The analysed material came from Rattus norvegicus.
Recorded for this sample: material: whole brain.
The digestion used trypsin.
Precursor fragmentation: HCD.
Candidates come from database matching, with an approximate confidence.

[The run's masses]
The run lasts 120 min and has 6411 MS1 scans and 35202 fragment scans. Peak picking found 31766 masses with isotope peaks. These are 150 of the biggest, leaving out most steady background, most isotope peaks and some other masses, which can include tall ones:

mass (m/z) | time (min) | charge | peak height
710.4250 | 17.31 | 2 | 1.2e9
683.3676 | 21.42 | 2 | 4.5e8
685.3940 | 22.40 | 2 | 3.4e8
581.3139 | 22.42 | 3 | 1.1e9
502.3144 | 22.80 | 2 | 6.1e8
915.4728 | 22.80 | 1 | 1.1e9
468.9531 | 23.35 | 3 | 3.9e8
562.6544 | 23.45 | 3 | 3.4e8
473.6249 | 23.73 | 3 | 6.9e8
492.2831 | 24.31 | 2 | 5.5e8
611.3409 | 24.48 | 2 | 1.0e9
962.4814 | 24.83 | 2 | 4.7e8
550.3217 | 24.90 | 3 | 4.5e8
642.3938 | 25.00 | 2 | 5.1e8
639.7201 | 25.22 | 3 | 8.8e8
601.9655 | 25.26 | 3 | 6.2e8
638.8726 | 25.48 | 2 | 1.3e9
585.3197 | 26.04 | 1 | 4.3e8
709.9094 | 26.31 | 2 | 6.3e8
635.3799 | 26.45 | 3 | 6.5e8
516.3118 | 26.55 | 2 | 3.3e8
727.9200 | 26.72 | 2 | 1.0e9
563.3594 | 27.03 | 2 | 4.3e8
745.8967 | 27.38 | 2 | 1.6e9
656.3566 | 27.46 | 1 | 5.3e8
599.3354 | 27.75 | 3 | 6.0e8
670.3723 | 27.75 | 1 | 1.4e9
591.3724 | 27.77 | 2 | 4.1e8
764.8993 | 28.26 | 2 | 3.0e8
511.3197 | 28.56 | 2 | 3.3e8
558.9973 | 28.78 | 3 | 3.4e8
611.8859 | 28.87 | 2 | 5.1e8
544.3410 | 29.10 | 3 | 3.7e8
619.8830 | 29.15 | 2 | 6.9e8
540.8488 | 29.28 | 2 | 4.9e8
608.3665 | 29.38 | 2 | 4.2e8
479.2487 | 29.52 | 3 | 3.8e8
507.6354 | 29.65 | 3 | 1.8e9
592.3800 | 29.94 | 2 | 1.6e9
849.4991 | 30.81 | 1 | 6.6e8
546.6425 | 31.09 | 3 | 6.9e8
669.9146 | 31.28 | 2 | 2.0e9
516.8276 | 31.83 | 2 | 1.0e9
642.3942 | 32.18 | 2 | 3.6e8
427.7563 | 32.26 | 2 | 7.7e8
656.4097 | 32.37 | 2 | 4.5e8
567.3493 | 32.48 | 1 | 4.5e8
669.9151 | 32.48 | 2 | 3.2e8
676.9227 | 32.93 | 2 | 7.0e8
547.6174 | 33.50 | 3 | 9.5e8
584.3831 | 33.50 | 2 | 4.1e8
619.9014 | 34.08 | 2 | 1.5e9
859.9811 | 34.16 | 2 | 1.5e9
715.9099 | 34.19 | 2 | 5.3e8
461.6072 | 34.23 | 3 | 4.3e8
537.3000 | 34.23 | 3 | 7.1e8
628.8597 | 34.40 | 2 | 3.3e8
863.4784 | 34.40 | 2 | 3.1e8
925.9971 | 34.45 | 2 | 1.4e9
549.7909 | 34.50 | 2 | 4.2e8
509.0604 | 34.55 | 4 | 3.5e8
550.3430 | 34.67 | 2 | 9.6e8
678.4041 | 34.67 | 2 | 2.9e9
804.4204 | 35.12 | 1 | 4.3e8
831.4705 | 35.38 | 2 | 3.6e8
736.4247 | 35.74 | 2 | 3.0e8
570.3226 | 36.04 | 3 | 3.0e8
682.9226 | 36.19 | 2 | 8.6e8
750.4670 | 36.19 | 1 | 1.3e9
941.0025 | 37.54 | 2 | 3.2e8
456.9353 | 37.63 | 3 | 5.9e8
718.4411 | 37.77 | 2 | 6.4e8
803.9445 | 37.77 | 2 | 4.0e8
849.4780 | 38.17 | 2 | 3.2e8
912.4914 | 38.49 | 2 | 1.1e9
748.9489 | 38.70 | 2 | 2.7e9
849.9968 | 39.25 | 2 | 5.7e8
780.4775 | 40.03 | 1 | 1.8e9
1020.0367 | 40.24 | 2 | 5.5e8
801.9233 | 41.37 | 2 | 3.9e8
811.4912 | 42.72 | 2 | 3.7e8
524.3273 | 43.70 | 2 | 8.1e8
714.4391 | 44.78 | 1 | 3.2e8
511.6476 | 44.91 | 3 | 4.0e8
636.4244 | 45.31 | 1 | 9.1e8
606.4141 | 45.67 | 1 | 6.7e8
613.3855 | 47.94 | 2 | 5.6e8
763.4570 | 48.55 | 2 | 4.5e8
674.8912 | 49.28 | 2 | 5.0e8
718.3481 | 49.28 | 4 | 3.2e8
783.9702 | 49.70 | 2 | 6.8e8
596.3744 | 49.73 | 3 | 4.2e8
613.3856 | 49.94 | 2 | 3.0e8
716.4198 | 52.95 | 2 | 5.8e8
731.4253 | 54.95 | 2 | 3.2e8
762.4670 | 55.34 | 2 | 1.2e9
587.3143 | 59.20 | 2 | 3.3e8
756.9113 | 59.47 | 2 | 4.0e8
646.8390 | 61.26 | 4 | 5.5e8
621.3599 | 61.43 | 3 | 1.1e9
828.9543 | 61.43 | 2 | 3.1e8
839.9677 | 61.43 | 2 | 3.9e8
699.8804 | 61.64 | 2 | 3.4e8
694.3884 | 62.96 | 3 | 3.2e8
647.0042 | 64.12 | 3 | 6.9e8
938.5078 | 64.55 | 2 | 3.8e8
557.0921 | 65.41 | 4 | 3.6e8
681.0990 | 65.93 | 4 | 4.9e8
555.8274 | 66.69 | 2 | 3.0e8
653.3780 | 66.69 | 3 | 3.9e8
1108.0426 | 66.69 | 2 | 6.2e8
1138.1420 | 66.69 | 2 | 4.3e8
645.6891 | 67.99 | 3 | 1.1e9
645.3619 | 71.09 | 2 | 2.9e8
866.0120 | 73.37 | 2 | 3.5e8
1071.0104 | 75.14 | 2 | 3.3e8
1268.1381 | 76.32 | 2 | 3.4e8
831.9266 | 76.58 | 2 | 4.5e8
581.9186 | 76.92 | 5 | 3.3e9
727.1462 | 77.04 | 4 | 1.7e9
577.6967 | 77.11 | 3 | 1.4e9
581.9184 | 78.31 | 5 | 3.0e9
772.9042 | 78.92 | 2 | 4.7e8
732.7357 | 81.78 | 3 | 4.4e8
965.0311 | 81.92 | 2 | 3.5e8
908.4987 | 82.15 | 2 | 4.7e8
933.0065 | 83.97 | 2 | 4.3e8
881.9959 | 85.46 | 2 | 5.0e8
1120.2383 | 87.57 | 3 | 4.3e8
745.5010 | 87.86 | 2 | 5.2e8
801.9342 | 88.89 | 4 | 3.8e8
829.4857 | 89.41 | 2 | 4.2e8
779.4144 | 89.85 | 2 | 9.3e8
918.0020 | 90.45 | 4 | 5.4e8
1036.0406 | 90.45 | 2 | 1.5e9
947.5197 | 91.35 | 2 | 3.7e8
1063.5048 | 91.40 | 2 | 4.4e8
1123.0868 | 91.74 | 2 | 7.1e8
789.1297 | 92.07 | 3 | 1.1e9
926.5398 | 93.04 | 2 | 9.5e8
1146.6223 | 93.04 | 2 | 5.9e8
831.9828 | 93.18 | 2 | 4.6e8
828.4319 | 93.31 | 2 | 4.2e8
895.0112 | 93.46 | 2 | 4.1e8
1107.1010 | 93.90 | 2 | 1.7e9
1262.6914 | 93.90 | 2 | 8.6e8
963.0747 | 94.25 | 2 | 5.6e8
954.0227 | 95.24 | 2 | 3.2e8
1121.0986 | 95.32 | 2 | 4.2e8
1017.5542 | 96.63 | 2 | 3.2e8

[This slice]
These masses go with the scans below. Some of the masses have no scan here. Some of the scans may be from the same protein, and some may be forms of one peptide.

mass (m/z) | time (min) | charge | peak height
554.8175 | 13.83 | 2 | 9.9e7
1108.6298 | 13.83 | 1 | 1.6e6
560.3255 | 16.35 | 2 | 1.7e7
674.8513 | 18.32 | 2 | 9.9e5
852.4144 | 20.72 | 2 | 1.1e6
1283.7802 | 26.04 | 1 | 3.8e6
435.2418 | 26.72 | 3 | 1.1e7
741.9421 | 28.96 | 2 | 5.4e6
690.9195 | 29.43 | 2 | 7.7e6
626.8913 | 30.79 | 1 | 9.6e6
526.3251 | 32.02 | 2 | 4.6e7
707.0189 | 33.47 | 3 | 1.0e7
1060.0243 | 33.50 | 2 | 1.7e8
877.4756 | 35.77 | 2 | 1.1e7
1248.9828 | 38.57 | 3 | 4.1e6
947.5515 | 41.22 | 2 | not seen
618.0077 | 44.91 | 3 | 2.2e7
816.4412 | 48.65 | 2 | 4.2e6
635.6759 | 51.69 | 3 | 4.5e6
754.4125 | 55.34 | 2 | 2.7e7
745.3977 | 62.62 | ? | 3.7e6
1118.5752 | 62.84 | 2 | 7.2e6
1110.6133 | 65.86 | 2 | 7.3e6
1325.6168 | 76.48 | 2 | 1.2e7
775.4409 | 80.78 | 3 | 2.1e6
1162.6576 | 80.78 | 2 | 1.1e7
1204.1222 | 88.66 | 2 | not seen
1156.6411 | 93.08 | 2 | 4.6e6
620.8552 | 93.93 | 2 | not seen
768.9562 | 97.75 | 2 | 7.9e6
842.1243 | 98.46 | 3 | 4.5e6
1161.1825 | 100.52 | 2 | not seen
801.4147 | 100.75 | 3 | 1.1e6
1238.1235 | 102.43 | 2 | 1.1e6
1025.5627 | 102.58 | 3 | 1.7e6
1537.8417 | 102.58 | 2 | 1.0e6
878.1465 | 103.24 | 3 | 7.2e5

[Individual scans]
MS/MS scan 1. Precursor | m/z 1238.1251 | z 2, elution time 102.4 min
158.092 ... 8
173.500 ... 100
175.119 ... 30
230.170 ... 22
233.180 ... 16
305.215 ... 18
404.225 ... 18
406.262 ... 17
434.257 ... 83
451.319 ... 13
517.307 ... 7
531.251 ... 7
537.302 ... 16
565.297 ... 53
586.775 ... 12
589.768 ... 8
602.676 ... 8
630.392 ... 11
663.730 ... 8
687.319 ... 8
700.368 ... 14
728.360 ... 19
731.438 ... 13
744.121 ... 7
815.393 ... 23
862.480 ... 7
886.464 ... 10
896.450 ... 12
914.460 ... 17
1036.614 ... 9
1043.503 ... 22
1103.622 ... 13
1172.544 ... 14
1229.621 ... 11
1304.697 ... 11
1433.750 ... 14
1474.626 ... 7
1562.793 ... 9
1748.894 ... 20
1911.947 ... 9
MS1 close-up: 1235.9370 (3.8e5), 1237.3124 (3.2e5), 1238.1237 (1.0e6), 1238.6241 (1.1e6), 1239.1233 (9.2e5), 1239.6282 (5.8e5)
Top candidate: (tmtpro)-EMYSVEEAEQLMTLISAAR
Assignment confidence: 99%
Also possible: none
Matched peaks: 434.257 (b1) | 565.297 (b2) | 175.119 (y1) | 815.393 (b4) | 1043.503 (b6) | 728.360 (b3) | 305.215 (tag ion) | 404.225 (y4) | 406.262 (a1) | 914.460 (b5) | 537.302 (a2) | 700.368 (a3) | 1172.544 (b7) | 731.438 (y7) | 1103.622 (y10) | 896.450 (b5-H2O) | 630.392 (y6) | 1229.621 (precursor-NH3(2+)) | 886.464 (a5) | 158.092 (y1-NH3) | 862.480 (y8) | 517.307 (y5)

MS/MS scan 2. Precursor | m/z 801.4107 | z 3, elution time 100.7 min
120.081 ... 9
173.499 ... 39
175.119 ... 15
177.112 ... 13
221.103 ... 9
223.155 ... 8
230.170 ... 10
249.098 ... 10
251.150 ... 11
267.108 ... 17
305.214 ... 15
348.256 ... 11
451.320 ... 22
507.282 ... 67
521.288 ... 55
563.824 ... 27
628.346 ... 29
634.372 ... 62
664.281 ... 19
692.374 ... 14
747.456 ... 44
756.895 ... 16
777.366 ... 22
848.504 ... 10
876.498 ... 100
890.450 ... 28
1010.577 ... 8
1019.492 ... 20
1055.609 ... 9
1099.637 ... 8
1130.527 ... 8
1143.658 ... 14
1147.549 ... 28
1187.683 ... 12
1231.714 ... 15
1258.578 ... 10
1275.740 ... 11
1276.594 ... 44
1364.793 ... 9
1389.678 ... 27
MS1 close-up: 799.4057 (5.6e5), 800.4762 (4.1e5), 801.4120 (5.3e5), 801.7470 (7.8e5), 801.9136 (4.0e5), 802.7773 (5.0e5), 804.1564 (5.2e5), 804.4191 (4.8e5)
Top candidate: (tmtpro)-TDIIEHLEQELLC(cam)TNNR
Assignment confidence: 99%
Also possible: none
Matched peaks: 876.498 (b5) | 507.282 (b6(2+)) | 634.372 (b3) | 521.288 (b2) | 747.456 (b4) | 1276.594 (y10) | 628.346 (b8(2+)) | 890.450 (y7) | 1147.549 (y9) | 1389.678 (y11) | 563.824 (b7(2+)) | 777.366 (y6) | 1019.492 (y8) | 664.281 (y5) | 267.108 (int(EH)) | 756.895 (b10(2+)) | 175.119 (y1) | 305.214 (tag ion) | 692.374 (b9(2+)) | 251.150 (int(HL)) | 1258.578 (y10-H2O) | 249.098 (int(EH-H2O)) | 848.504 (a5) | 223.155 (int(HL-CO)) | 1130.527 (y9-NH3)

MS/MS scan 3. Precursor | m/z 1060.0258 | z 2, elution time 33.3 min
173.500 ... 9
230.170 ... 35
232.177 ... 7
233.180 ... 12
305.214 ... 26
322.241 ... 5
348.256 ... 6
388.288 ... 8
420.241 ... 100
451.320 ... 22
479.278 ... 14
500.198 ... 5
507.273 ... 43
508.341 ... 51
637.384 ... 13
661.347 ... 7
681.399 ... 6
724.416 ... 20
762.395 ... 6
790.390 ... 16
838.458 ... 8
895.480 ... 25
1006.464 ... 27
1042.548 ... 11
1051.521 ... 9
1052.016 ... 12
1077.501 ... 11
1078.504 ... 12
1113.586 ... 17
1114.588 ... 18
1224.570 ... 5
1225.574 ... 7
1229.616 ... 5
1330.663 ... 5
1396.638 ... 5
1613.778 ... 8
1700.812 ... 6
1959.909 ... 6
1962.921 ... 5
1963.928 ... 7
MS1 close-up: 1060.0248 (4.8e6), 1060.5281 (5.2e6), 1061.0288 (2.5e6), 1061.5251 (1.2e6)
Top candidate: (tmtpro)-DSPGETDAFGNSEGK(tmtpro)
Assignment confidence: 99%
Also possible: none
Matched peaks: 420.241 (b1) | 508.341 (y2) | 507.273 (b2) | 1006.464 (b7) | 305.214 (tag ion) | 895.480 (y6) | 451.320 (y1) | 724.416 (y4) | 1114.588 (y8+i) | 1113.586 (y8) | 790.390 (b5) | 479.278 (a2) | 637.384 (y3) | 1052.016 (precursor-NH3(2+)+i) | 1078.504 (b8+i) | 1042.548 (y7) | 1077.501 (b8) | 1051.521 (precursor-NH3(2+)) | 838.458 (y5) | 1225.574 (b9+i) | 661.347 (b4) | 762.395 (a5) | 500.198 (int(PGETD)) | 1224.570 (b9)

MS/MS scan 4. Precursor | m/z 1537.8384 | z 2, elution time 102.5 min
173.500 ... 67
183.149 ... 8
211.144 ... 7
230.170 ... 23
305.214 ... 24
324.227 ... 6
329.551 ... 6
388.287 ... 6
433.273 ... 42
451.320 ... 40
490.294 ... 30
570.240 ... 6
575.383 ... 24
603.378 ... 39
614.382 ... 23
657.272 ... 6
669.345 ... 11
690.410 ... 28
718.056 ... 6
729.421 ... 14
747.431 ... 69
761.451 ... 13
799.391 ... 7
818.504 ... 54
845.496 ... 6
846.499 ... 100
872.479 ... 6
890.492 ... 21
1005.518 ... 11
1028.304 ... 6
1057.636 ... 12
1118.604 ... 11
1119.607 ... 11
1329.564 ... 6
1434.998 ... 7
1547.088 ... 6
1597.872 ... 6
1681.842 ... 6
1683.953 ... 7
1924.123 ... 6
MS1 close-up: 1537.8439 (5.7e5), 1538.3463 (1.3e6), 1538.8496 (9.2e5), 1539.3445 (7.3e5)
Top candidate: (tmtpro)-QGLSGVPILSEEELSLLDEFYK(tmtpro)
Assignment confidence: 99%
Also possible: none
Matched peaks: 846.499 (b6) | 747.431 (b5) | 818.504 (a6) | 433.273 (b1) | 451.320 (y1) | 603.378 (b3) | 490.294 (b2) | 690.410 (b4) | 575.383 (a3) | 305.214 (tag ion) | 614.382 (y2) | 890.492 (y4) | 729.421 (b5-H2O) | 761.451 (y3) | 1119.607 (y6+i) | 669.345 (int(PILSEE)) | 1005.518 (y5) | 1118.604 (y6) | 183.149 (int(PI-CO)) | 211.144 (int(PI)) | 324.227 (int(PIL)) | 872.479 (y4-H2O)

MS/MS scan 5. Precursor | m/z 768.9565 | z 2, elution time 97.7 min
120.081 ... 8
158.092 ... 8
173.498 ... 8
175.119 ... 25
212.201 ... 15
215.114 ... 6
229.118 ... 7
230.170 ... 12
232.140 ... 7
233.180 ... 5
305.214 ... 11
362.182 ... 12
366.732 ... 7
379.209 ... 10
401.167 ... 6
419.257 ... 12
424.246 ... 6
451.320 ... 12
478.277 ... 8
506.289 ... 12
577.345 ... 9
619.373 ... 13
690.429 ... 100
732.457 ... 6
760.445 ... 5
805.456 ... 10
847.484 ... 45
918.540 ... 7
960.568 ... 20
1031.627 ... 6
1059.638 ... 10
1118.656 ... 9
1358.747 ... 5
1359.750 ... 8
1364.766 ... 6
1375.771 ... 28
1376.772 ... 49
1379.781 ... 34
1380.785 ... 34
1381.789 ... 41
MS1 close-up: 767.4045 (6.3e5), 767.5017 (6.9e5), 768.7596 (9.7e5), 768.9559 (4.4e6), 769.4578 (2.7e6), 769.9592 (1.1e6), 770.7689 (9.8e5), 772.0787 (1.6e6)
Top candidate: (tmtpro)-GGSILSHIHRR
Assignment confidence: 75%
Also possible: another sequence or form, probability 25%
Matched peaks: 175.119 (y1) | 619.373 (b4) | 506.289 (b3) | 419.257 (b2) | 305.214 (tag ion) | 805.456 (y6) | 1118.656 (y9) | 158.092 (y1-NH3) | 918.540 (y7) | 732.457 (b5) | 1031.627 (y8) | 760.445 (precursor-NH3(2+))

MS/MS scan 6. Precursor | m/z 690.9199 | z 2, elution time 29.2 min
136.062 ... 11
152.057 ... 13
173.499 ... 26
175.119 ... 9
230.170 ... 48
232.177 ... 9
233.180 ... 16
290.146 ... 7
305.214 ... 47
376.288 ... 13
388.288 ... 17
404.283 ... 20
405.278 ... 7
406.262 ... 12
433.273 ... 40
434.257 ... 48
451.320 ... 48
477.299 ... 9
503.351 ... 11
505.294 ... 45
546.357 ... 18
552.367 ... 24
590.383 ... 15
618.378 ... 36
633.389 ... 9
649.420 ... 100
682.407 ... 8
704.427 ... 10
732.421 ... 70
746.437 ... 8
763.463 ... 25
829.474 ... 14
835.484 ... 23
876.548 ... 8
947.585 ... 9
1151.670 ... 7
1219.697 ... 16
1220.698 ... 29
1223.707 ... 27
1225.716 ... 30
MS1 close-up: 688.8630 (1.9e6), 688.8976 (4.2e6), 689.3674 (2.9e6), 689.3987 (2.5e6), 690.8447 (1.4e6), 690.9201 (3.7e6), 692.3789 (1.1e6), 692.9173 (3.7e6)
Top candidate: (tmtpro)-EALNPTK(tmtpro)
Assignment confidence: 99%
Also possible: none
Matched peaks: 649.420 (y3) | 732.421 (b4) | 451.320 (y1) | 434.257 (b1) | 305.214 (tag ion) | 505.294 (b2) | 618.378 (b3) | 763.463 (y4) | 552.367 (y2) | 590.383 (a3) | 829.474 (b5) | 406.262 (a1) | 704.427 (a4) | 477.299 (a2) | 947.585 (y6) | 746.437 (y4-NH3) | 876.548 (y5) | 682.407 (precursor-NH3(2+))

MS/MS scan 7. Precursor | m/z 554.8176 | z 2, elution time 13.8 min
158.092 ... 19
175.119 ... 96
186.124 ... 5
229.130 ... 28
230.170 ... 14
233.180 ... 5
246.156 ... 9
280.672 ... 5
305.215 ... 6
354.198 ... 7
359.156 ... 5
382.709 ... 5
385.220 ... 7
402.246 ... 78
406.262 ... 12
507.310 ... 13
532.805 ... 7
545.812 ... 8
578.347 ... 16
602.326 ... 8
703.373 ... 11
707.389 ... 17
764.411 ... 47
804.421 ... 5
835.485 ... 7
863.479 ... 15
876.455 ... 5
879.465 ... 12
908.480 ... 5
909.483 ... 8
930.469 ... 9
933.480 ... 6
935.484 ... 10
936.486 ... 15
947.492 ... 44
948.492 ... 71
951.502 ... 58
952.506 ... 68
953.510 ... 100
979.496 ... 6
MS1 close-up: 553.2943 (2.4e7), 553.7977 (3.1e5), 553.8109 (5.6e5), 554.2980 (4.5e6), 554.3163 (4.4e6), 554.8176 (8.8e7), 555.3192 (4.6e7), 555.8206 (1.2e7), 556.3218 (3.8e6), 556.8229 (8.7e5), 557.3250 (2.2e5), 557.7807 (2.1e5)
Top candidate: (tmtpro)-TTAEGVAR
Assignment confidence: 99%
Also possible: none
Matched peaks: 175.119 (y1) | 402.246 (y4) | 764.411 (b5) | 229.130 (y2-NH3) | 158.092 (y1-NH3) | 707.389 (b4) | 578.347 (b3) | 863.479 (b6) | 507.310 (b2) | 406.262 (b1) | 703.373 (y7) | 246.156 (y2) | 602.326 (y6) | 545.812 (precursor-H2O(2+)) | 835.485 (a6) | 385.220 (y4-NH3) | 305.215 (tag ion) | 359.156 (int(TAEG))

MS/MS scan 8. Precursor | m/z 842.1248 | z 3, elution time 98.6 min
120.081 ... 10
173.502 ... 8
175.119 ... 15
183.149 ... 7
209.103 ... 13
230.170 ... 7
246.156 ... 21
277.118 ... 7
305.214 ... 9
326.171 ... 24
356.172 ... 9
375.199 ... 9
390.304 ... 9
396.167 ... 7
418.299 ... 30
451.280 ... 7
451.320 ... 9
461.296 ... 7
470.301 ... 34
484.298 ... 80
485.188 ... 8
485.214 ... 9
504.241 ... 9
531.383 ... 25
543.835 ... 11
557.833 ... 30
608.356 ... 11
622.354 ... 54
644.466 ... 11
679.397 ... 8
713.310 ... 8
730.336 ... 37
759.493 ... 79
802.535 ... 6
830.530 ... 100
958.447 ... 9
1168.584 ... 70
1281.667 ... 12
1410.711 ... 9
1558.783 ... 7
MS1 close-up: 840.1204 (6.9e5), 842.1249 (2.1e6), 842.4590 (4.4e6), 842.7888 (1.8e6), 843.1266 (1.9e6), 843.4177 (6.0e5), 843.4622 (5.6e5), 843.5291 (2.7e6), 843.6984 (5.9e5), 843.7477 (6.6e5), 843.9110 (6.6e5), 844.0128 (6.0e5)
Top candidate: (tmtpro)-ILLDAHFELPLDIPEEEAR
Assignment confidence: 99%
Also possible: none
Matched peaks: 830.530 (b5) | 484.298 (b6(2+)) | 759.493 (b4) | 1168.584 (y10) | 622.354 (b8(2+)) | 730.336 (y6) | 557.833 (b7(2+)) | 418.299 (b1) | 531.383 (b2) | 326.171 (int(PLD)) | 246.156 (y2) | 175.119 (y1) | 209.103 (int(AH)) | 1281.667 (y11) | 644.466 (b3) | 120.081 (imm F) | 504.241 (y4) | 390.304 (a1) | 305.214 (tag ion) | 375.199 (y3) | 485.214 (int(AHFE)) | 958.447 (y8) | 356.172 (int(AHF)) | 1410.711 (y12) | 713.310 (y6-NH3) | 485.188 (int(PEEE)) | 277.118 (int(FE)) | 802.535 (a5)

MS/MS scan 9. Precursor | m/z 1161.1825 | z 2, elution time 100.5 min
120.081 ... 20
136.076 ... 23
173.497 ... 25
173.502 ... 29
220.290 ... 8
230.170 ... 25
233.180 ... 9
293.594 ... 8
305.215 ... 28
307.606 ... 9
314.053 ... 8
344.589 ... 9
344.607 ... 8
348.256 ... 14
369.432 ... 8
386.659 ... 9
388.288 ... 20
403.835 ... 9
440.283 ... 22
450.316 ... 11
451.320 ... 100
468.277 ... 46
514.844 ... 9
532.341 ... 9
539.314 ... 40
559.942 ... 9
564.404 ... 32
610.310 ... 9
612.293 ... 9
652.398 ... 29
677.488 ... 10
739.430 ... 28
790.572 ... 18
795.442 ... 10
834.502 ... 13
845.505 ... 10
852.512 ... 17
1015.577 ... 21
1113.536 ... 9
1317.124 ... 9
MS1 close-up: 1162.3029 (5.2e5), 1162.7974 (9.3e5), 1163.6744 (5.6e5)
Top candidate: (tmtpro)-YALSLYTQATDLLIK(tmtpro)
Assignment confidence: 99%
Also possible: none
Matched peaks: 451.320 (y1) | 468.277 (b1) | 539.314 (b2) | 564.404 (y2) | 652.398 (b3) | 305.215 (tag ion) | 739.430 (b4) | 136.076 (imm Y) | 440.283 (a1) | 1015.577 (b6) | 790.572 (y4) | 852.512 (b5) | 834.502 (b5-H2O) | 677.488 (y3)

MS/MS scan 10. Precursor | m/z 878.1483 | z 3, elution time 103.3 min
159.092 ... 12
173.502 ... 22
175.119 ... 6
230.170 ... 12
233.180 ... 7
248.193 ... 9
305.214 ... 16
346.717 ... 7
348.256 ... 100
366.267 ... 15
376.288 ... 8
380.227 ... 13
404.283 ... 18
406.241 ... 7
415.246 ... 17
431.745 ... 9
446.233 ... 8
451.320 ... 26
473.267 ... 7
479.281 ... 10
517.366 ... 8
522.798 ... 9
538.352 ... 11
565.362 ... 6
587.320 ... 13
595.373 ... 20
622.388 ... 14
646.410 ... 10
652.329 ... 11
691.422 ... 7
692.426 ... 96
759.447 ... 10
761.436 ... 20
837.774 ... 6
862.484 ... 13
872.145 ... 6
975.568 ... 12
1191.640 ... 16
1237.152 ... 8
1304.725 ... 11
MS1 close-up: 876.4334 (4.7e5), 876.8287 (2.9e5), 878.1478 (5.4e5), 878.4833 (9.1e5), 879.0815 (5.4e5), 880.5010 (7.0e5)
Top candidate: (tmtpro)-VLEDTLSELAEGLEHPGSK(tmtpro)
Assignment confidence: 99%
Also possible: none
Matched peaks: 692.426 (y4) | 451.320 (y1) | 761.436 (b4) | 595.373 (y3) | 404.283 (b1) | 415.246 (y5(2+)) | 305.214 (tag ion) | 1191.640 (b8) | 862.484 (b5) | 975.568 (b6) | 538.352 (y2) | 1304.725 (b9) | 646.410 (b3) | 376.288 (a1) | 517.366 (b2) | 346.717 (y4(2+)) | 406.241 (y5-H2O(2+)) | 872.145 (precursor-H2O(3+))

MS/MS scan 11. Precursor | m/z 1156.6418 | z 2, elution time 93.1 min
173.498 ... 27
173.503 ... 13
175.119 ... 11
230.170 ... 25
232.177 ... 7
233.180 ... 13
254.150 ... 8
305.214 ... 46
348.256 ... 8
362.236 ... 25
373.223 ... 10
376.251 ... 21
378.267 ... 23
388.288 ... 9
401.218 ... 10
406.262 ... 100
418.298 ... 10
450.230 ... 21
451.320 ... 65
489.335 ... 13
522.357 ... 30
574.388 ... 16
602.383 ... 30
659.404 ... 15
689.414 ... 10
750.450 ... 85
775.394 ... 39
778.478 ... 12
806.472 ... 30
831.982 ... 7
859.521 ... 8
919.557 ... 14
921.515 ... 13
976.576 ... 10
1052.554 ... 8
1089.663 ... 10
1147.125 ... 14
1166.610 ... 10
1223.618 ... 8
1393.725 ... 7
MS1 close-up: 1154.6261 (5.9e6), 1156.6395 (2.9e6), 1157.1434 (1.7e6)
Top candidate: (tmtpro)-TPVGFIGLGNMGNPMAK(tmtpro)
Assignment confidence: 99%
Also possible: none
Matched peaks: 406.262 (b1) | 750.450 (y4) | 451.320 (y1) | 305.214 (tag ion) | 522.357 (y2) | 806.472 (b5) | 602.383 (b3) | 378.267 (a1) | 574.388 (a3) | 659.404 (b4) | 919.557 (b6) | 921.515 (y6) | 778.478 (a5) | 401.218 (int(PVGF)) | 976.576 (b7) | 1089.663 (b8) | 1223.618 (y9) | 254.150 (int(PVG)) | 1052.554 (y7) | 1393.725 (y11)

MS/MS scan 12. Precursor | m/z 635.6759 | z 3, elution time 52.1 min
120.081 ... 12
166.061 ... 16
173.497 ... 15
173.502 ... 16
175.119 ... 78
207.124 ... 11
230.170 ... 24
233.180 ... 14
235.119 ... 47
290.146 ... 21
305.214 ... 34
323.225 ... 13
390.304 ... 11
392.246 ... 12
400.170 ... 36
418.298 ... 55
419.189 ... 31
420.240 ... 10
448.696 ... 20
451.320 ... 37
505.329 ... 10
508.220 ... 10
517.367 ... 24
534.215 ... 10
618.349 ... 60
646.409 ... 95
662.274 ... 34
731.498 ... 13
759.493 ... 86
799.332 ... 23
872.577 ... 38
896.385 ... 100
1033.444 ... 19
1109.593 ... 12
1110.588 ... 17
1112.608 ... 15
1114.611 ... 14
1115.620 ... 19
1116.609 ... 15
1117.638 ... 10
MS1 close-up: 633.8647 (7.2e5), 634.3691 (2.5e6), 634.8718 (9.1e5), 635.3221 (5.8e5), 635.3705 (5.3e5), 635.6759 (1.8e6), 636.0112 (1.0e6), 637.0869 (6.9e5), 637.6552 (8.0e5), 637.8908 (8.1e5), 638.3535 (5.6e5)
Top candidate: (tmtpro)-LVELIHPHQDEDR
Assignment confidence: 99%
Also possible: none
Matched peaks: 896.385 (y7) | 646.409 (b3) | 759.493 (b4) | 175.119 (y1) | 418.298 (b1) | 235.119 (int(HP)) | 872.577 (b5) | 400.170 (y6(2+)) | 305.214 (tag ion) | 662.274 (y5) | 419.189 (y3) | 517.367 (b2) | 799.332 (y6) | 290.146 (y2) | 448.696 (y7(2+)) | 1033.444 (y8) | 731.498 (a4) | 390.304 (a1) | 207.124 (int(HP-CO)) | 508.220 (y8-H2O(2+)) | 534.215 (y4)

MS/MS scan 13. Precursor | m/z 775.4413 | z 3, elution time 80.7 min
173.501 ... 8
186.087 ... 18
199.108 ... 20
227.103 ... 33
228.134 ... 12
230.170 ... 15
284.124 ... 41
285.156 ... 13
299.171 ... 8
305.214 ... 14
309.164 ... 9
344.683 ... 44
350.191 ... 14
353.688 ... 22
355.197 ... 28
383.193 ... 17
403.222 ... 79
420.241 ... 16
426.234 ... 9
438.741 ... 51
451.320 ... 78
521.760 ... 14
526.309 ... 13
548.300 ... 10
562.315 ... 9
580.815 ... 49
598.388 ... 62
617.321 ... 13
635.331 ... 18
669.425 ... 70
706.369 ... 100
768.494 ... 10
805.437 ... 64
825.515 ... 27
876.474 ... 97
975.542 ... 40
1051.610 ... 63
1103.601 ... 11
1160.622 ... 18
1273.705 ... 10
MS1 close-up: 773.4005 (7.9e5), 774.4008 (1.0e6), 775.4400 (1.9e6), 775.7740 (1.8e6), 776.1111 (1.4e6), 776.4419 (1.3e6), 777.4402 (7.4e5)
Top candidate: (tmtpro)-DQSAVAVQGLPEGVAFK(tmtpro)
Assignment confidence: 99%
Also possible: none
Matched peaks: 706.369 (b4) | 876.474 (b6) | 451.320 (y1) | 669.425 (y3) | 805.437 (b5) | 1051.610 (y7) | 598.388 (y2) | 284.124 (int(PEG)) | 975.542 (b7) | 227.103 (int(PE)) | 825.515 (y5) | 199.108 (int(PE-CO)) | 1160.622 (b9) | 186.087 (int(QG)) | 635.331 (b3) | 383.193 (int(PEGV)) | 420.241 (b1) | 305.214 (tag ion) | 526.309 (y7(2+)) | 285.156 (int(VQG)) | 617.321 (b3-H2O) | 228.134 (int(VQ)) | 1103.601 (b8) | 1273.705 (b10) | 548.300 (b2) | 768.494 (y4) | 299.171 (int(AVQ))

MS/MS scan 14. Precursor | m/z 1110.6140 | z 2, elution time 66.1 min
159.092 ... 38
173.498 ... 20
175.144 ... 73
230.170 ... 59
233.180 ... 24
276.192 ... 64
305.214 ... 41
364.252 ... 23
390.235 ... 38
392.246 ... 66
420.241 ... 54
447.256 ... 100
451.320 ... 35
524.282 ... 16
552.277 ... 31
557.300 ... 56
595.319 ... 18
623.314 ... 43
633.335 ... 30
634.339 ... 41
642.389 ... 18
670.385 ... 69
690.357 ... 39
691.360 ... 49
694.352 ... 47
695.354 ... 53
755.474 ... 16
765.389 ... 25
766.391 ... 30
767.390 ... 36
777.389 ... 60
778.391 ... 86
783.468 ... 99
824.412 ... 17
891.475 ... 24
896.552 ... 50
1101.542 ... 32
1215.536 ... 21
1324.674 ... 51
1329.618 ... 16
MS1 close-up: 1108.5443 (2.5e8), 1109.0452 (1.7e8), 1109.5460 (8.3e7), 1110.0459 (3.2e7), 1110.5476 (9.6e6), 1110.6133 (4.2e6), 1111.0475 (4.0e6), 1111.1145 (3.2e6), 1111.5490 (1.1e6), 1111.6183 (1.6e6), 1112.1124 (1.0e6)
Top candidate: (tmtpro)-DHLLIPVSNSEMEK(tmtpro)
Assignment confidence: 90%
Also possible: none
Matched peaks: 783.468 (b4) | 670.385 (b3) | 392.246 (a1) | 557.300 (b2) | 420.241 (b1) | 1324.674 (y9) | 896.552 (b5) | 305.214 (tag ion) | 451.320 (y1) | 642.389 (a3) | 755.474 (a4)

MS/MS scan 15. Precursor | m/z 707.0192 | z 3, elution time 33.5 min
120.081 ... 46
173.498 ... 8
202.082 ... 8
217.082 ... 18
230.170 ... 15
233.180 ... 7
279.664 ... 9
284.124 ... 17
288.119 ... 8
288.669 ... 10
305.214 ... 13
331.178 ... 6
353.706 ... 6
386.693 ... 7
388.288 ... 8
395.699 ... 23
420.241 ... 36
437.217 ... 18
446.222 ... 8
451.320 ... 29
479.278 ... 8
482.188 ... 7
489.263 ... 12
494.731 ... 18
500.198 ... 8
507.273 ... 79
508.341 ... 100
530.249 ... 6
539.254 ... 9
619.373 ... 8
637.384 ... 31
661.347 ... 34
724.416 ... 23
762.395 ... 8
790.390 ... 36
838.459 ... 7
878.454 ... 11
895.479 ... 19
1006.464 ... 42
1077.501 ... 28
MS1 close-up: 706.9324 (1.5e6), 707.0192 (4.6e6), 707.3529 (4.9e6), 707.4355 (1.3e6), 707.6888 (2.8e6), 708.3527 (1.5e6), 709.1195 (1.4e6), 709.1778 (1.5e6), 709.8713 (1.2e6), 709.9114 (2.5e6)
The same neutral mass as scan 3, in a different charge state and at about the same time. Recurring here: scan 3's b7, b8, y1, y2, y3, y4, y5 and y6.
Top candidate: (tmtpro)-DSPGETDAFGNSEGK(tmtpro)
Assignment confidence: 99%
Also possible: none
Matched peaks: 508.341 (y2) | 507.273 (b2) | 120.081 (imm F) | 1006.464 (b7) | 790.390 (b5) | 420.241 (b1) | 661.347 (b4) | 637.384 (y3) | 451.320 (y1) | 1077.501 (b8) | 724.416 (y4) | 895.479 (y6) | 217.082 (int(TD)) | 284.124 (int(PGE)) | 305.214 (tag ion) | 489.263 (b2-H2O) | 878.454 (y6-NH3) | 500.198 (int(PGETD)) | 619.373 (y3-H2O) | 762.395 (a5) | 288.119 (int(GET)) | 202.082 (int(NS)) | 479.278 (a2) | 838.459 (y5) | 353.706 (y4-H2O(2+))

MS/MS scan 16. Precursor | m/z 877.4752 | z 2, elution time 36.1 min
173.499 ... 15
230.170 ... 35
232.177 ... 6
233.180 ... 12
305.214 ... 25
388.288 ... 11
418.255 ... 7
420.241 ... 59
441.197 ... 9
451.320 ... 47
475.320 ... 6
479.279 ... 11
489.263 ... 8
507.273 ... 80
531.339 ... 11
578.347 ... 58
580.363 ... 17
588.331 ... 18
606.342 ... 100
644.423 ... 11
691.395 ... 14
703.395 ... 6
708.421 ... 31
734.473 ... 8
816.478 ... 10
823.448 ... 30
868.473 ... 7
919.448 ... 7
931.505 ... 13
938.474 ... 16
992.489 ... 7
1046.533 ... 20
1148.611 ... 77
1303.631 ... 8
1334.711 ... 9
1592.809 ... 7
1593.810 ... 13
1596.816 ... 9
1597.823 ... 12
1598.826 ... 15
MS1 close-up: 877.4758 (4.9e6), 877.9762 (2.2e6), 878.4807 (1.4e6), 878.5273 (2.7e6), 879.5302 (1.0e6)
Top candidate: (tmtpro)-DSVPLDDQEK(tmtpro)
Assignment confidence: 99%
Also possible: none
Matched peaks: 606.342 (b3) | 507.273 (b2) | 1148.611 (y7) | 420.241 (b1) | 578.347 (a3) | 451.320 (y1) | 708.421 (y3) | 823.448 (y4) | 305.214 (tag ion) | 1046.533 (b7) | 588.331 (b3-H2O) | 580.363 (y2) | 938.474 (y5) | 691.395 (y3-NH3) | 931.505 (b6) | 479.279 (a2) | 816.478 (b5) | 441.197 (int(PLDD)) | 1334.711 (y9) | 1303.631 (b9) | 489.263 (b2-H2O) | 868.473 (precursor-H2O(2+)) | 703.395 (b4)

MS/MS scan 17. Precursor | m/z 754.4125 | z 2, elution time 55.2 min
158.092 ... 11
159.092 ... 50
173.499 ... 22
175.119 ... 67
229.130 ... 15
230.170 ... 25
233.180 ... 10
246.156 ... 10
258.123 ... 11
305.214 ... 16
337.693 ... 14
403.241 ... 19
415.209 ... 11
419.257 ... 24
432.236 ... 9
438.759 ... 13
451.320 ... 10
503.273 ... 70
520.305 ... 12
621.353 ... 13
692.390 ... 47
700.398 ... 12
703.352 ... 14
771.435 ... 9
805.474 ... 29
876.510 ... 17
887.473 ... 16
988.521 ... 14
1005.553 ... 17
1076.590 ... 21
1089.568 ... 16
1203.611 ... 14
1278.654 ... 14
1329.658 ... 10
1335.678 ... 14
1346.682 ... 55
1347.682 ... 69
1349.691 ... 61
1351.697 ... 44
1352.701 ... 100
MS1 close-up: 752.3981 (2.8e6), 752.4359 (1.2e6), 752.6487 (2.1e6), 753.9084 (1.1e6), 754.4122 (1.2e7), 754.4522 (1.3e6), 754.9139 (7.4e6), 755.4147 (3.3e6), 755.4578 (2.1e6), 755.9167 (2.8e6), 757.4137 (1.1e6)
Top candidate: (tmtpro)-NTTAIAEAWAR
Assignment confidence: 99%
Also possible: none
Matched peaks: 503.273 (y4) | 175.119 (y1) | 159.092 (imm W) | 692.390 (b4) | 805.474 (b5) | 419.257 (b1) | 1076.590 (b8) | 1005.553 (b7) | 876.510 (b6) | 305.214 (tag ion) | 887.473 (y8) | 1089.568 (y10) | 229.130 (y2-NH3) | 703.352 (y6) | 988.521 (y9) | 621.353 (b3) | 520.305 (b2) | 415.209 (y3-NH3) | 258.123 (int(AW)) | 158.092 (y1-NH3) | 246.156 (y2) | 432.236 (y3)

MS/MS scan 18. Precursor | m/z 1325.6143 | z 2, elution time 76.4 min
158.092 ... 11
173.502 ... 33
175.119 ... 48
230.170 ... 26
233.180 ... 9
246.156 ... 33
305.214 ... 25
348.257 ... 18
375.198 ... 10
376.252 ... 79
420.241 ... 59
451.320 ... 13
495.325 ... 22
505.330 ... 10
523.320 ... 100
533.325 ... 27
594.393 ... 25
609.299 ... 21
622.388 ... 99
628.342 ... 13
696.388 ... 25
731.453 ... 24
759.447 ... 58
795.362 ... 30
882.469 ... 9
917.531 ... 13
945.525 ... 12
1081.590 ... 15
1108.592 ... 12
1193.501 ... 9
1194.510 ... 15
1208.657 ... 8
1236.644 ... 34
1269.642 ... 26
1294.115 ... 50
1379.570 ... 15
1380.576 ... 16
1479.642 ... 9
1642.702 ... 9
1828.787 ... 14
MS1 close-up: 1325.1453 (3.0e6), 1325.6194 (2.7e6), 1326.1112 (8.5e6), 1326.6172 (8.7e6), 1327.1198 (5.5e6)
Top candidate: (tmtpro)-AFVHWYVGEGM(ox)EEGEFSEAR
Assignment confidence: 99%
Also possible: none
Matched peaks: 523.320 (b2) | 622.388 (b3) | 376.252 (b1) | 759.447 (b4) | 175.119 (y1) | 246.156 (y2) | 795.362 (y7) | 594.393 (a3) | 305.214 (tag ion) | 731.453 (a4) | 495.325 (a2) | 609.299 (y5) | 348.257 (a1) | 1380.576 (y13-CH4SO+i) | 1379.570 (y13-CH4SO) | 917.531 (a5) | 945.525 (b5) | 1108.592 (b6) | 158.092 (y1-NH3) | 375.198 (y3) | 1193.501 (y11-CH4SO)

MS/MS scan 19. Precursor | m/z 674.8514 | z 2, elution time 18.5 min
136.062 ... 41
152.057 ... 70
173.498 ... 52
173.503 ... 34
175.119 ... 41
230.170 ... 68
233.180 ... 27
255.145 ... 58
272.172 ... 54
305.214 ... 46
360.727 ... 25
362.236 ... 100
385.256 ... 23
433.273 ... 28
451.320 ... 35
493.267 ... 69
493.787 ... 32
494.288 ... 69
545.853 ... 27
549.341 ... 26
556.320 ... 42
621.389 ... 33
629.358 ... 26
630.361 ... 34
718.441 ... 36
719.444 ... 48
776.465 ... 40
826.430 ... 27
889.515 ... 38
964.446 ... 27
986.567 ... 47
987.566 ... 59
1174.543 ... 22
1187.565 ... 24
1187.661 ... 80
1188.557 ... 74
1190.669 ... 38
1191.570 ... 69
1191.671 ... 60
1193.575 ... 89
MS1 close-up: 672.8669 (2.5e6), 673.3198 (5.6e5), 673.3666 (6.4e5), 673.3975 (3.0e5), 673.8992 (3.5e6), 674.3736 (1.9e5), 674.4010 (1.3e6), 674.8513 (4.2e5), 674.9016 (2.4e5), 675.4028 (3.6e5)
Top candidate: (tmtpro)-QAC(cam)EGNLPR
Assignment confidence: 90%
Also possible: none
Matched peaks: 255.145 (y2-NH3) | 272.172 (y2) | 305.214 (tag ion) | 556.320 (y5) | 175.119 (y1) | 433.273 (b1) | 964.446 (b6) | 385.256 (y3)

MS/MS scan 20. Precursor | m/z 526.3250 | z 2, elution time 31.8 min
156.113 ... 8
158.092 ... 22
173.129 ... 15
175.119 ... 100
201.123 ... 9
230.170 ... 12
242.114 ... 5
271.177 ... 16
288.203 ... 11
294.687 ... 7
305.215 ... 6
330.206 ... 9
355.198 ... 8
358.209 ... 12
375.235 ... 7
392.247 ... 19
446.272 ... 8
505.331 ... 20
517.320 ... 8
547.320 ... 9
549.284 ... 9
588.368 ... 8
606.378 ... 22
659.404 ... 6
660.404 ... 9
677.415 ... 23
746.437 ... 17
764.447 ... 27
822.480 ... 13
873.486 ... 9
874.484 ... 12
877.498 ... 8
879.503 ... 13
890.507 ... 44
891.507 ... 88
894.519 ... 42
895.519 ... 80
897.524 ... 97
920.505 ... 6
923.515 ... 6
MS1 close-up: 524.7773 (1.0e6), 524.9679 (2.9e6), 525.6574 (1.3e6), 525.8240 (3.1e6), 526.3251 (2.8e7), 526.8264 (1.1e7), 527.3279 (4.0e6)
Top candidate: (tmtpro)-SITASLR
Assignment confidence: 90%
Also possible: (tmtpro)-SLTASLR, probability 5%
Matched peaks (top candidate): 175.119 (y1) | 764.447 (b5) | 677.415 (b4) | 606.378 (b3) | 158.092 (y1-NH3) | 505.331 (b2) | 392.247 (b1) | 746.437 (b5-H2O) | 271.177 (y2-NH3) | 173.129 (int(SL-CO)) | 358.209 (y3-NH3) | 288.203 (y2) | 547.320 (y5) | 201.123 (int(SL)) | 660.404 (y6) | 588.368 (b3-H2O) | 517.320 (precursor-H2O(2+)) | 446.272 (y4) | 375.235 (y3) | 305.215 (tag ion) | 659.404 (b4-H2O)

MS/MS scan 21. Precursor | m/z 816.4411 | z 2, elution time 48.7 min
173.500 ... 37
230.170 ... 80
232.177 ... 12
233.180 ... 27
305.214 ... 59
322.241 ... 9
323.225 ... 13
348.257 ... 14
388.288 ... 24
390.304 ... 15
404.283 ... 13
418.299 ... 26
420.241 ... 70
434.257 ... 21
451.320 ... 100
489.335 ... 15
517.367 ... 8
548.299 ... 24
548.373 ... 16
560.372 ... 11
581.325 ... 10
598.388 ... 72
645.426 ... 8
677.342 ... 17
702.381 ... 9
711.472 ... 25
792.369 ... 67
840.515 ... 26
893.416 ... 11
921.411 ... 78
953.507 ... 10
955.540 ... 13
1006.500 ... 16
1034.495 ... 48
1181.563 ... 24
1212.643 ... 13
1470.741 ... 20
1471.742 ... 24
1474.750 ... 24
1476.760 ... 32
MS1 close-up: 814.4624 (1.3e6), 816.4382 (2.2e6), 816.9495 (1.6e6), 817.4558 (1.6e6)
Top candidate: (tmtpro)-DQEDEIFK(tmtpro)
Assignment confidence: 99%
Also possible: none
Matched peaks: 451.320 (y1) | 921.411 (b5) | 598.388 (y2) | 420.241 (b1) | 792.369 (b4) | 305.214 (tag ion) | 1034.495 (b6) | 840.515 (y4) | 711.472 (y3) | 1181.563 (b7) | 548.299 (b2) | 677.342 (b3) | 1006.500 (a6) | 955.540 (y5) | 1212.643 (y7) | 893.416 (a5)

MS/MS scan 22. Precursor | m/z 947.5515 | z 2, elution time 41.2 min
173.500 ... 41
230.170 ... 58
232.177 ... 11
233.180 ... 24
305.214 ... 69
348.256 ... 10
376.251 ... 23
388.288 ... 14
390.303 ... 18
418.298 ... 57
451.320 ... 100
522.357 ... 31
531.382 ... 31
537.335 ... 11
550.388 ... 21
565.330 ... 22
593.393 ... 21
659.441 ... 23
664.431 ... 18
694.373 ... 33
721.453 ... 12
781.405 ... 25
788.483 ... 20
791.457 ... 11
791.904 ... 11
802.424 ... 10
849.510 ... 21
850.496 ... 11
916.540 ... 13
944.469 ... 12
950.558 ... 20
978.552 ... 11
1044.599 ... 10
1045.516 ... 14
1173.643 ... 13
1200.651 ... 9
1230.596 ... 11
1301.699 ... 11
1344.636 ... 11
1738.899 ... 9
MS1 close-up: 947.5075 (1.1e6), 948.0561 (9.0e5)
Top candidate: (tmtpro)-LLQEQQEQAAK(tmtpro)
Assignment confidence: 99%
Also possible: none
Matched peaks: 451.320 (y1) | 305.214 (tag ion) | 418.298 (b1) | 531.382 (b2) | 522.357 (y2) | 659.441 (b3) | 593.393 (y3) | 788.483 (b4) | 390.303 (a1) | 916.540 (b5) | 1173.643 (b7) | 721.453 (y4) | 850.496 (y5) | 1301.699 (b8) | 978.552 (y6) | 1044.599 (b6)

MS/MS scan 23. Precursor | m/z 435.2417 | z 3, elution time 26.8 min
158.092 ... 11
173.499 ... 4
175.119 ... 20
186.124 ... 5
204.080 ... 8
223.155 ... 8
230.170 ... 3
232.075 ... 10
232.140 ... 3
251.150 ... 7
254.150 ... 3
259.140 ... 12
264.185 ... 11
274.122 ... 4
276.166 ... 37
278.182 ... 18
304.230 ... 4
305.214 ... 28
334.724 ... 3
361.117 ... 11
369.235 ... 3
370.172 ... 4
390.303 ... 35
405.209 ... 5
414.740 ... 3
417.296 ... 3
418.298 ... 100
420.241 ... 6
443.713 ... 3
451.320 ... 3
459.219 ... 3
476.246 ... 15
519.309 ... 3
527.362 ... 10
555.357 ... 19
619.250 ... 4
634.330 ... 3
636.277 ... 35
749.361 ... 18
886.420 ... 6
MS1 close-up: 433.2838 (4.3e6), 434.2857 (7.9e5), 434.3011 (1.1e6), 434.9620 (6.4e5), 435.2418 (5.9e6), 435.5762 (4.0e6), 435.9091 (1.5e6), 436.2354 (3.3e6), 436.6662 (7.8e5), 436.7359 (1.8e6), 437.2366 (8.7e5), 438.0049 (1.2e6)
Top candidate: (tmtpro)-LHLC(cam)AETR
Assignment confidence: 99%
Also possible: none
Matched peaks: 418.298 (b1) | 276.166 (y2) | 636.277 (y5) | 390.303 (a1) | 305.214 (tag ion) | 175.119 (y1) | 555.357 (b2) | 749.361 (y6) | 278.182 (b2(2+)) | 476.246 (y4) | 259.140 (y2-NH3) | 158.092 (y1-NH3) | 361.117 (int(C(cam)AE)) | 232.075 (int(C(cam)A)) | 527.362 (a2) | 204.080 (int(C(cam)A-CO)) | 223.155 (int(HL-CO)) | 251.150 (int(HL)) | 886.420 (y7) | 405.209 (y3) | 619.250 (y5-NH3) | 274.122 (int(LC(cam))) | 443.713 (y7(2+)) | 414.740 (b4(2+)) | 334.724 (b3(2+)) | 459.219 (y4-NH3)

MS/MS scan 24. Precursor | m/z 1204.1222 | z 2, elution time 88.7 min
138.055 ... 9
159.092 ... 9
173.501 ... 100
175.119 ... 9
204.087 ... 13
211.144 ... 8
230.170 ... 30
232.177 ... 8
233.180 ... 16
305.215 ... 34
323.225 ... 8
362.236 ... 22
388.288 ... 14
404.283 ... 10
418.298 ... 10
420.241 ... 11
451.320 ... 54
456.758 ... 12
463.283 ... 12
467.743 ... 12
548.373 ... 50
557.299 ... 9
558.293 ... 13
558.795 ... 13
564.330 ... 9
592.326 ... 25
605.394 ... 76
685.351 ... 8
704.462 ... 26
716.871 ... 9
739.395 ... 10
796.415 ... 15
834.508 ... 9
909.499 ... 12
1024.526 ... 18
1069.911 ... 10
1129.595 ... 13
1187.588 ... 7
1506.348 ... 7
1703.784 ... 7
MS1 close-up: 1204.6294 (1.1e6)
Top candidate: (tmtpro)-GTEFGIDYNSWEVGPK(tmtpro)
Assignment confidence: 99%
Also possible: none
Matched peaks: 605.394 (y3) | 451.320 (y1) | 548.373 (y2) | 305.215 (tag ion) | 704.462 (y4) | 592.326 (b3) | 362.236 (b1) | 1024.526 (b7) | 796.415 (b5) | 909.499 (b6) | 463.283 (b2) | 739.395 (b4) | 159.092 (imm W) | 564.330 (a3) | 1703.784 (b12) | 1187.588 (b8)

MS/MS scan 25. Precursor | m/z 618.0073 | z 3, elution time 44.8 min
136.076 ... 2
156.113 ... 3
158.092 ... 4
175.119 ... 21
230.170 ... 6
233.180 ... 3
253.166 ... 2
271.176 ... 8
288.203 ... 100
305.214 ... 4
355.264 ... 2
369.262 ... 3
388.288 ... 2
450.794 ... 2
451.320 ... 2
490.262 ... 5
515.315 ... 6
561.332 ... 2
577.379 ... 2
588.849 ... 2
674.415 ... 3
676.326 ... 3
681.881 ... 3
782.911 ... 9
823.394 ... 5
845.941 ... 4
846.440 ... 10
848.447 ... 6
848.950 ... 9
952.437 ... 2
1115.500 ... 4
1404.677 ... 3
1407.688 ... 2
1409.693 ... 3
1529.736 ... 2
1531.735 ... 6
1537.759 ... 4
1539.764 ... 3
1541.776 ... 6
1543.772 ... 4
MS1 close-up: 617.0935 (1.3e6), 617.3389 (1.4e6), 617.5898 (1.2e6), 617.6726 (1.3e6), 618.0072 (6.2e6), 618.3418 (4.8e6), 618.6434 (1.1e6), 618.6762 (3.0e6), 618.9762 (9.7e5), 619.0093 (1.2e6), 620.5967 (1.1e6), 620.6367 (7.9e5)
Top candidate: (tmtpro)-K(tmtpro)YEFGESDLR
Assignment confidence: 99%
Also possible: none
Matched peaks: 288.203 (y2) | 175.119 (y1) | 782.911 (b8(2+)) | 271.176 (y2-NH3) | 515.315 (b3(2+)) | 823.394 (y7) | 490.262 (y4) | 158.092 (y1-NH3) | 1115.500 (y9) | 305.214 (tag ion) | 369.262 (b1(2+)) | 676.326 (y6) | 681.881 (b6(2+)) | 588.849 (b4(2+)) | 136.076 (imm Y) | 450.794 (b2(2+)) | 952.437 (y8)

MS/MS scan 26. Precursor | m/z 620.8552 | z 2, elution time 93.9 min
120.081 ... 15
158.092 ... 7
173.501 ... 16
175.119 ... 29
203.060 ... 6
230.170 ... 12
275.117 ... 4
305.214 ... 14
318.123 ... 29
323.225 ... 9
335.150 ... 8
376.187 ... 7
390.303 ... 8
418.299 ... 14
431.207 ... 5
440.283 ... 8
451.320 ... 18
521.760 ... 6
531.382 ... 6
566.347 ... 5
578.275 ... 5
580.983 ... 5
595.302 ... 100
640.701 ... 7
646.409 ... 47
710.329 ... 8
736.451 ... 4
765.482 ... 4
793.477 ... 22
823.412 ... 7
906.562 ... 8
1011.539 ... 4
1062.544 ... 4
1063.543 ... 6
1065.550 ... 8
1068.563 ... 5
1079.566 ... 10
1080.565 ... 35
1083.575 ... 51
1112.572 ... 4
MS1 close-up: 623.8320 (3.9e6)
Top candidate: (tmtpro)-LLDFLC(cam)R
Assignment confidence: 99%
Also possible: none
Matched peaks: 595.302 (y4) | 646.409 (b3) | 175.119 (y1) | 318.123 (y2-NH3) | 793.477 (b4) | 120.081 (imm F) | 305.214 (tag ion) | 418.299 (b1) | 710.329 (y5) | 906.562 (b5) | 335.150 (y2) | 390.303 (a1) | 158.092 (y1-NH3) | 823.412 (y6) | 376.187 (int(LDF)) | 531.382 (b2) | 578.275 (y4-NH3) | 431.207 (y3-NH3) | 765.482 (a4)

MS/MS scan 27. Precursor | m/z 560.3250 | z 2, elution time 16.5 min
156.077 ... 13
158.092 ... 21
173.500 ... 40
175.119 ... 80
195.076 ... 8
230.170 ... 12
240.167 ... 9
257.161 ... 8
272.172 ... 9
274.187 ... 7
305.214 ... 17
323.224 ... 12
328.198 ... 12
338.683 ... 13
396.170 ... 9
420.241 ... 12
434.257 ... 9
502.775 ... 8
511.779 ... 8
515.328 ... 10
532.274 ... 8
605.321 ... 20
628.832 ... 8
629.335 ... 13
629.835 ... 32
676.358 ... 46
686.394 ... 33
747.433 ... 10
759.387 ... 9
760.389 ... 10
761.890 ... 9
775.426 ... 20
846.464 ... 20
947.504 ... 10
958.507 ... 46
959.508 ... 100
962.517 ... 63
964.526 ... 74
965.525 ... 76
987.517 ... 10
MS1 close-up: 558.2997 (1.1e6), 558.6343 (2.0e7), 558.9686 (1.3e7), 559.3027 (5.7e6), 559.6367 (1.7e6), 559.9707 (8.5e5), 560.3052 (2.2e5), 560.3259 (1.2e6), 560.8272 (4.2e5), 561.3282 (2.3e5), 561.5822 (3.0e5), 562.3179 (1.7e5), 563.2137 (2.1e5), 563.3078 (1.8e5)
Top candidate: (tmtpro)-EGNAVAVR
Assignment confidence: 99%
Also possible: none
Matched peaks: 175.119 (y1) | 676.358 (b4) | 686.394 (y7) | 158.092 (y1-NH3) | 605.321 (b3) | 775.426 (b5) | 846.464 (b6) | 305.214 (tag ion) | 328.198 (y3-NH3) | 515.328 (y5) | 747.433 (a5) | 434.257 (b1) | 257.161 (y2-NH3) | 274.187 (y2)

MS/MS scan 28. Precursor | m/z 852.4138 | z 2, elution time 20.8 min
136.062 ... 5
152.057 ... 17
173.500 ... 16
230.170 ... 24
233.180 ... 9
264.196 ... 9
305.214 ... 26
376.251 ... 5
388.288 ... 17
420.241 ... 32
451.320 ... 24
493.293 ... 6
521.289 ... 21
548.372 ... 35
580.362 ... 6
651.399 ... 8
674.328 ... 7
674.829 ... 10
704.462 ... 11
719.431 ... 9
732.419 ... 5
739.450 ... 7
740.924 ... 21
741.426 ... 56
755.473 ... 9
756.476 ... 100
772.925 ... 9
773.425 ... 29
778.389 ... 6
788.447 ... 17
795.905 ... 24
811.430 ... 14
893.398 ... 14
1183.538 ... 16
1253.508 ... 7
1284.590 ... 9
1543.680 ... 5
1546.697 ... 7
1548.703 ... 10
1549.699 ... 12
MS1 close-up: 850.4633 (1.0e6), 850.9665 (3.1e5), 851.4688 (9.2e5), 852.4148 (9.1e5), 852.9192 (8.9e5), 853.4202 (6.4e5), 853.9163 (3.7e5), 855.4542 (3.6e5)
Top candidate: (tmtpro)-DTPC(cam)DC(cam)AEK(tmtpro)
Assignment confidence: 99%
Also possible: none
Matched peaks: 420.241 (b1) | 305.214 (tag ion) | 451.320 (y1) | 521.289 (b2) | 1183.538 (y7) | 893.398 (b5) | 811.430 (y4) | 1284.590 (y8) | 651.399 (y3) | 1253.508 (b8) | 580.362 (y2) | 493.293 (a2)

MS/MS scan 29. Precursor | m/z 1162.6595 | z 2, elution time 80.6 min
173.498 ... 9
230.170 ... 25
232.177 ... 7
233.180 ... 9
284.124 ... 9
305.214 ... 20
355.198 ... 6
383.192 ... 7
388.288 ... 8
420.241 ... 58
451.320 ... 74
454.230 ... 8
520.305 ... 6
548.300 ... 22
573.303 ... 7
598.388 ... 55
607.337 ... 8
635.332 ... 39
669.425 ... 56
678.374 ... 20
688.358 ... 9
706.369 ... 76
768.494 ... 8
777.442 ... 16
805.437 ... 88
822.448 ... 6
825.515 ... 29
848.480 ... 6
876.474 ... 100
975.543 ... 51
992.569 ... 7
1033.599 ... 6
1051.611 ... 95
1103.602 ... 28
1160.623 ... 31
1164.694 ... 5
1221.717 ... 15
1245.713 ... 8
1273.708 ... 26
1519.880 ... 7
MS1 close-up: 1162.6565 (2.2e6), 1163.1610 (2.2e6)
The same neutral mass as scan 13, at another charge and at about the same time. The peaks in common include that scan's b9, b10, y1, y2, y3, y4, y5 and y7.
Top candidate: (tmtpro)-DQSAVAVQGLPEGVAFK(tmtpro)
Assignment confidence: 99%
Also possible: none
Matched peaks: 876.474 (b6) | 1051.611 (y7) | 805.437 (b5) | 706.369 (b4) | 451.320 (y1) | 420.241 (b1) | 669.425 (y3) | 598.388 (y2) | 975.543 (b7) | 635.332 (b3) | 1160.623 (b9) | 825.515 (y5) | 1103.602 (b8) | 1273.708 (b10) | 548.300 (b2) | 678.374 (a4) | 305.214 (tag ion) | 777.442 (a5) | 1221.717 (y9) | 284.124 (int(PEG)) | 688.358 (b4-H2O) | 607.337 (a3) | 454.230 (int(PEGVA)) | 1245.713 (a10) | 768.494 (y4) | 1519.880 (y12) | 383.192 (int(PEGV)) | 848.480 (a6) | 1033.599 (y7-H2O) | 520.305 (a2) | 1164.694 (y8)

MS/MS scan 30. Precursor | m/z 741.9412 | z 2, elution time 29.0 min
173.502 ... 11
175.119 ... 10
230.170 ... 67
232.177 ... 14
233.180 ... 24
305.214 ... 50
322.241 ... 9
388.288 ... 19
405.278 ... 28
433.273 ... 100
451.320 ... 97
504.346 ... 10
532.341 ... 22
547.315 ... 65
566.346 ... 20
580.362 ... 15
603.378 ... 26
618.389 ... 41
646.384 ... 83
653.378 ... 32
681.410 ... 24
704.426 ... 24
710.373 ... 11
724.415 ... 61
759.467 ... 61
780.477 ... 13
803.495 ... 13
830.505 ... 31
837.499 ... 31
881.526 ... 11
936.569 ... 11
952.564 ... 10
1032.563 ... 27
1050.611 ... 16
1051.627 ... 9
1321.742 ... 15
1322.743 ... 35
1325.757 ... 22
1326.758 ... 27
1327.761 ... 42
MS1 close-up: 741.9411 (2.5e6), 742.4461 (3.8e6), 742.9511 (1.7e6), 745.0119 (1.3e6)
Top candidate: (tmtpro)-QNVIASDK(tmtpro)
Assignment confidence: 99%
Also possible: none
Matched peaks: 433.273 (b1) | 451.320 (y1) | 646.384 (b3) | 547.315 (b2) | 759.467 (b4) | 724.415 (y4) | 305.214 (tag ion) | 618.389 (a3) | 653.378 (y3) | 837.499 (y5) | 830.505 (b5) | 405.278 (a1) | 1032.563 (b7) | 566.346 (y2) | 1050.611 (y7) | 936.569 (y6)

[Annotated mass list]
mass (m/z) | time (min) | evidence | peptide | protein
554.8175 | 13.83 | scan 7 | (tmtpro)-TTAEGVAR | Gria2 (or a close relative)
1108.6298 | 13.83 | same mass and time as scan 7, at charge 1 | (tmtpro)-TTAEGVAR | Gria2 (or a close relative)
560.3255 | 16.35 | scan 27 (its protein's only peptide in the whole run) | (tmtpro)-EGNAVAVR | Ilk (rests on one peptide)
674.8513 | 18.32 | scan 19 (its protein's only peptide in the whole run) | (tmtpro)-QAC(cam)EGNLPR | Anapc1 (rests on one peptide)
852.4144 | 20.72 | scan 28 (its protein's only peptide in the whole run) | (tmtpro)-DTPC(cam)DC(cam)AEK(tmtpro) | Ankib1 (rests on one peptide)
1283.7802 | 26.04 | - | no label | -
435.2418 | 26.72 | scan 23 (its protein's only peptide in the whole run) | (tmtpro)-LHLC(cam)AETR | Plekhb1 (rests on one peptide)
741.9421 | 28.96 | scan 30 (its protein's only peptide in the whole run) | (tmtpro)-QNVIASDK(tmtpro) | Slc39a9 (rests on one peptide)
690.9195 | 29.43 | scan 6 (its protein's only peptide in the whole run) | (tmtpro)-EALNPTK(tmtpro) | Lmtk2 (rests on one peptide)
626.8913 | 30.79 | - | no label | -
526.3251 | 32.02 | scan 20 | (tmtpro)-SITASLR | Tuba1a (or a close relative)
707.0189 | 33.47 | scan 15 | (tmtpro)-DSPGETDAFGNSEGK(tmtpro) | Gls
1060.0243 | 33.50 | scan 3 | (tmtpro)-DSPGETDAFGNSEGK(tmtpro) | Gls
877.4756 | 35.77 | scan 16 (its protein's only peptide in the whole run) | (tmtpro)-DSVPLDDQEK(tmtpro) | Pigs (rests on one peptide)
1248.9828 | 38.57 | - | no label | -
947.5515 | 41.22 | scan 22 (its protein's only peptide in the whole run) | (tmtpro)-LLQEQQEQAAK(tmtpro) | Golgb1 (rests on one peptide)
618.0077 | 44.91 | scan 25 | (tmtpro)-K(tmtpro)YEFGESDLR | Dync1h1
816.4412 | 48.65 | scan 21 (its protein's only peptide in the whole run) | (tmtpro)-DQEDEIFK(tmtpro) | Lysmd1 (rests on one peptide)
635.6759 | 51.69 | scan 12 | (tmtpro)-LVELIHPHQDEDR | Ppp6r2
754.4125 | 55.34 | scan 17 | (tmtpro)-NTTAIAEAWAR | Tuba1a (or a close relative)
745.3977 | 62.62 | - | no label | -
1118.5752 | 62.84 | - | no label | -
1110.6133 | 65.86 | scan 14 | (tmtpro)-DHLLIPVSNSEMEK(tmtpro) | Ddah1
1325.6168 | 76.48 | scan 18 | (tmtpro)-AFVHWYVGEGM(ox)EEGEFSEAR | Tuba1a (or a close relative)
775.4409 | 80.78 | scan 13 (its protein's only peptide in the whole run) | (tmtpro)-DQSAVAVQGLPEGVAFK(tmtpro) | Gtf2i (rests on one peptide)
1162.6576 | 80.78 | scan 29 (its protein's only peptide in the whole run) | (tmtpro)-DQSAVAVQGLPEGVAFK(tmtpro) | Gtf2i (rests on one peptide)
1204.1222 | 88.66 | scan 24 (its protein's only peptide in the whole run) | (tmtpro)-GTEFGIDYNSWEVGPK(tmtpro) | Aar2 (rests on one peptide)
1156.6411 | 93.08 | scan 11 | (tmtpro)-TPVGFIGLGNMGNPMAK(tmtpro) | Hibadh
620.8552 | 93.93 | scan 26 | (tmtpro)-LLDFLC(cam)R | Ppp6r2
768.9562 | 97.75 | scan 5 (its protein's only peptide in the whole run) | (tmtpro)-GGSILSHIHRR (uncertain) | Mknk2, if the peptide is right (rests on one peptide)
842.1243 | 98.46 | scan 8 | (tmtpro)-ILLDAHFELPLDIPEEEAR | Unc13a
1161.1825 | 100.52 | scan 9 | (tmtpro)-YALSLYTQATDLLIK(tmtpro) | Unc13a
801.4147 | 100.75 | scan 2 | (tmtpro)-TDIIEHLEQELLC(cam)TNNR | Akap9
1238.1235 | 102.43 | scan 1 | (tmtpro)-EMYSVEEAEQLMTLISAAR | Oga
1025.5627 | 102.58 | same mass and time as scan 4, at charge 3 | (tmtpro)-QGLSGVPILSEEELSLLDEFYK(tmtpro) | Caprin1
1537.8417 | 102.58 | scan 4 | (tmtpro)-QGLSGVPILSEEELSLLDEFYK(tmtpro) | Caprin1
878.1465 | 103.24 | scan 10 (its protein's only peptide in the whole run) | (tmtpro)-VLEDTLSELAEGLEHPGSK(tmtpro) | Cabin1 (rests on one peptide)

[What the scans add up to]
- Scans 8 and 9: 2 peptides of Protein unc-13 homolog A (Unc13a, Q62768). These scans cover residues 121-139 and 1509-1523 of its 1735 residues.
- Scans 12 and 26: 2 peptides of Protein phosphatase 6, regulatory subunit 2 (Ppp6r2, A0A0G2JV49). These scans cover residues 44-50 and 195-207 of its 949 residues.
- Scans 17, 18 and 20: 3 peptides of Tubulin alpha-1A chain (Tuba1a, P68370). These scans cover residues 237-243, 380-390 and 403-422 of its 451 residues. Each could also come from a close relative.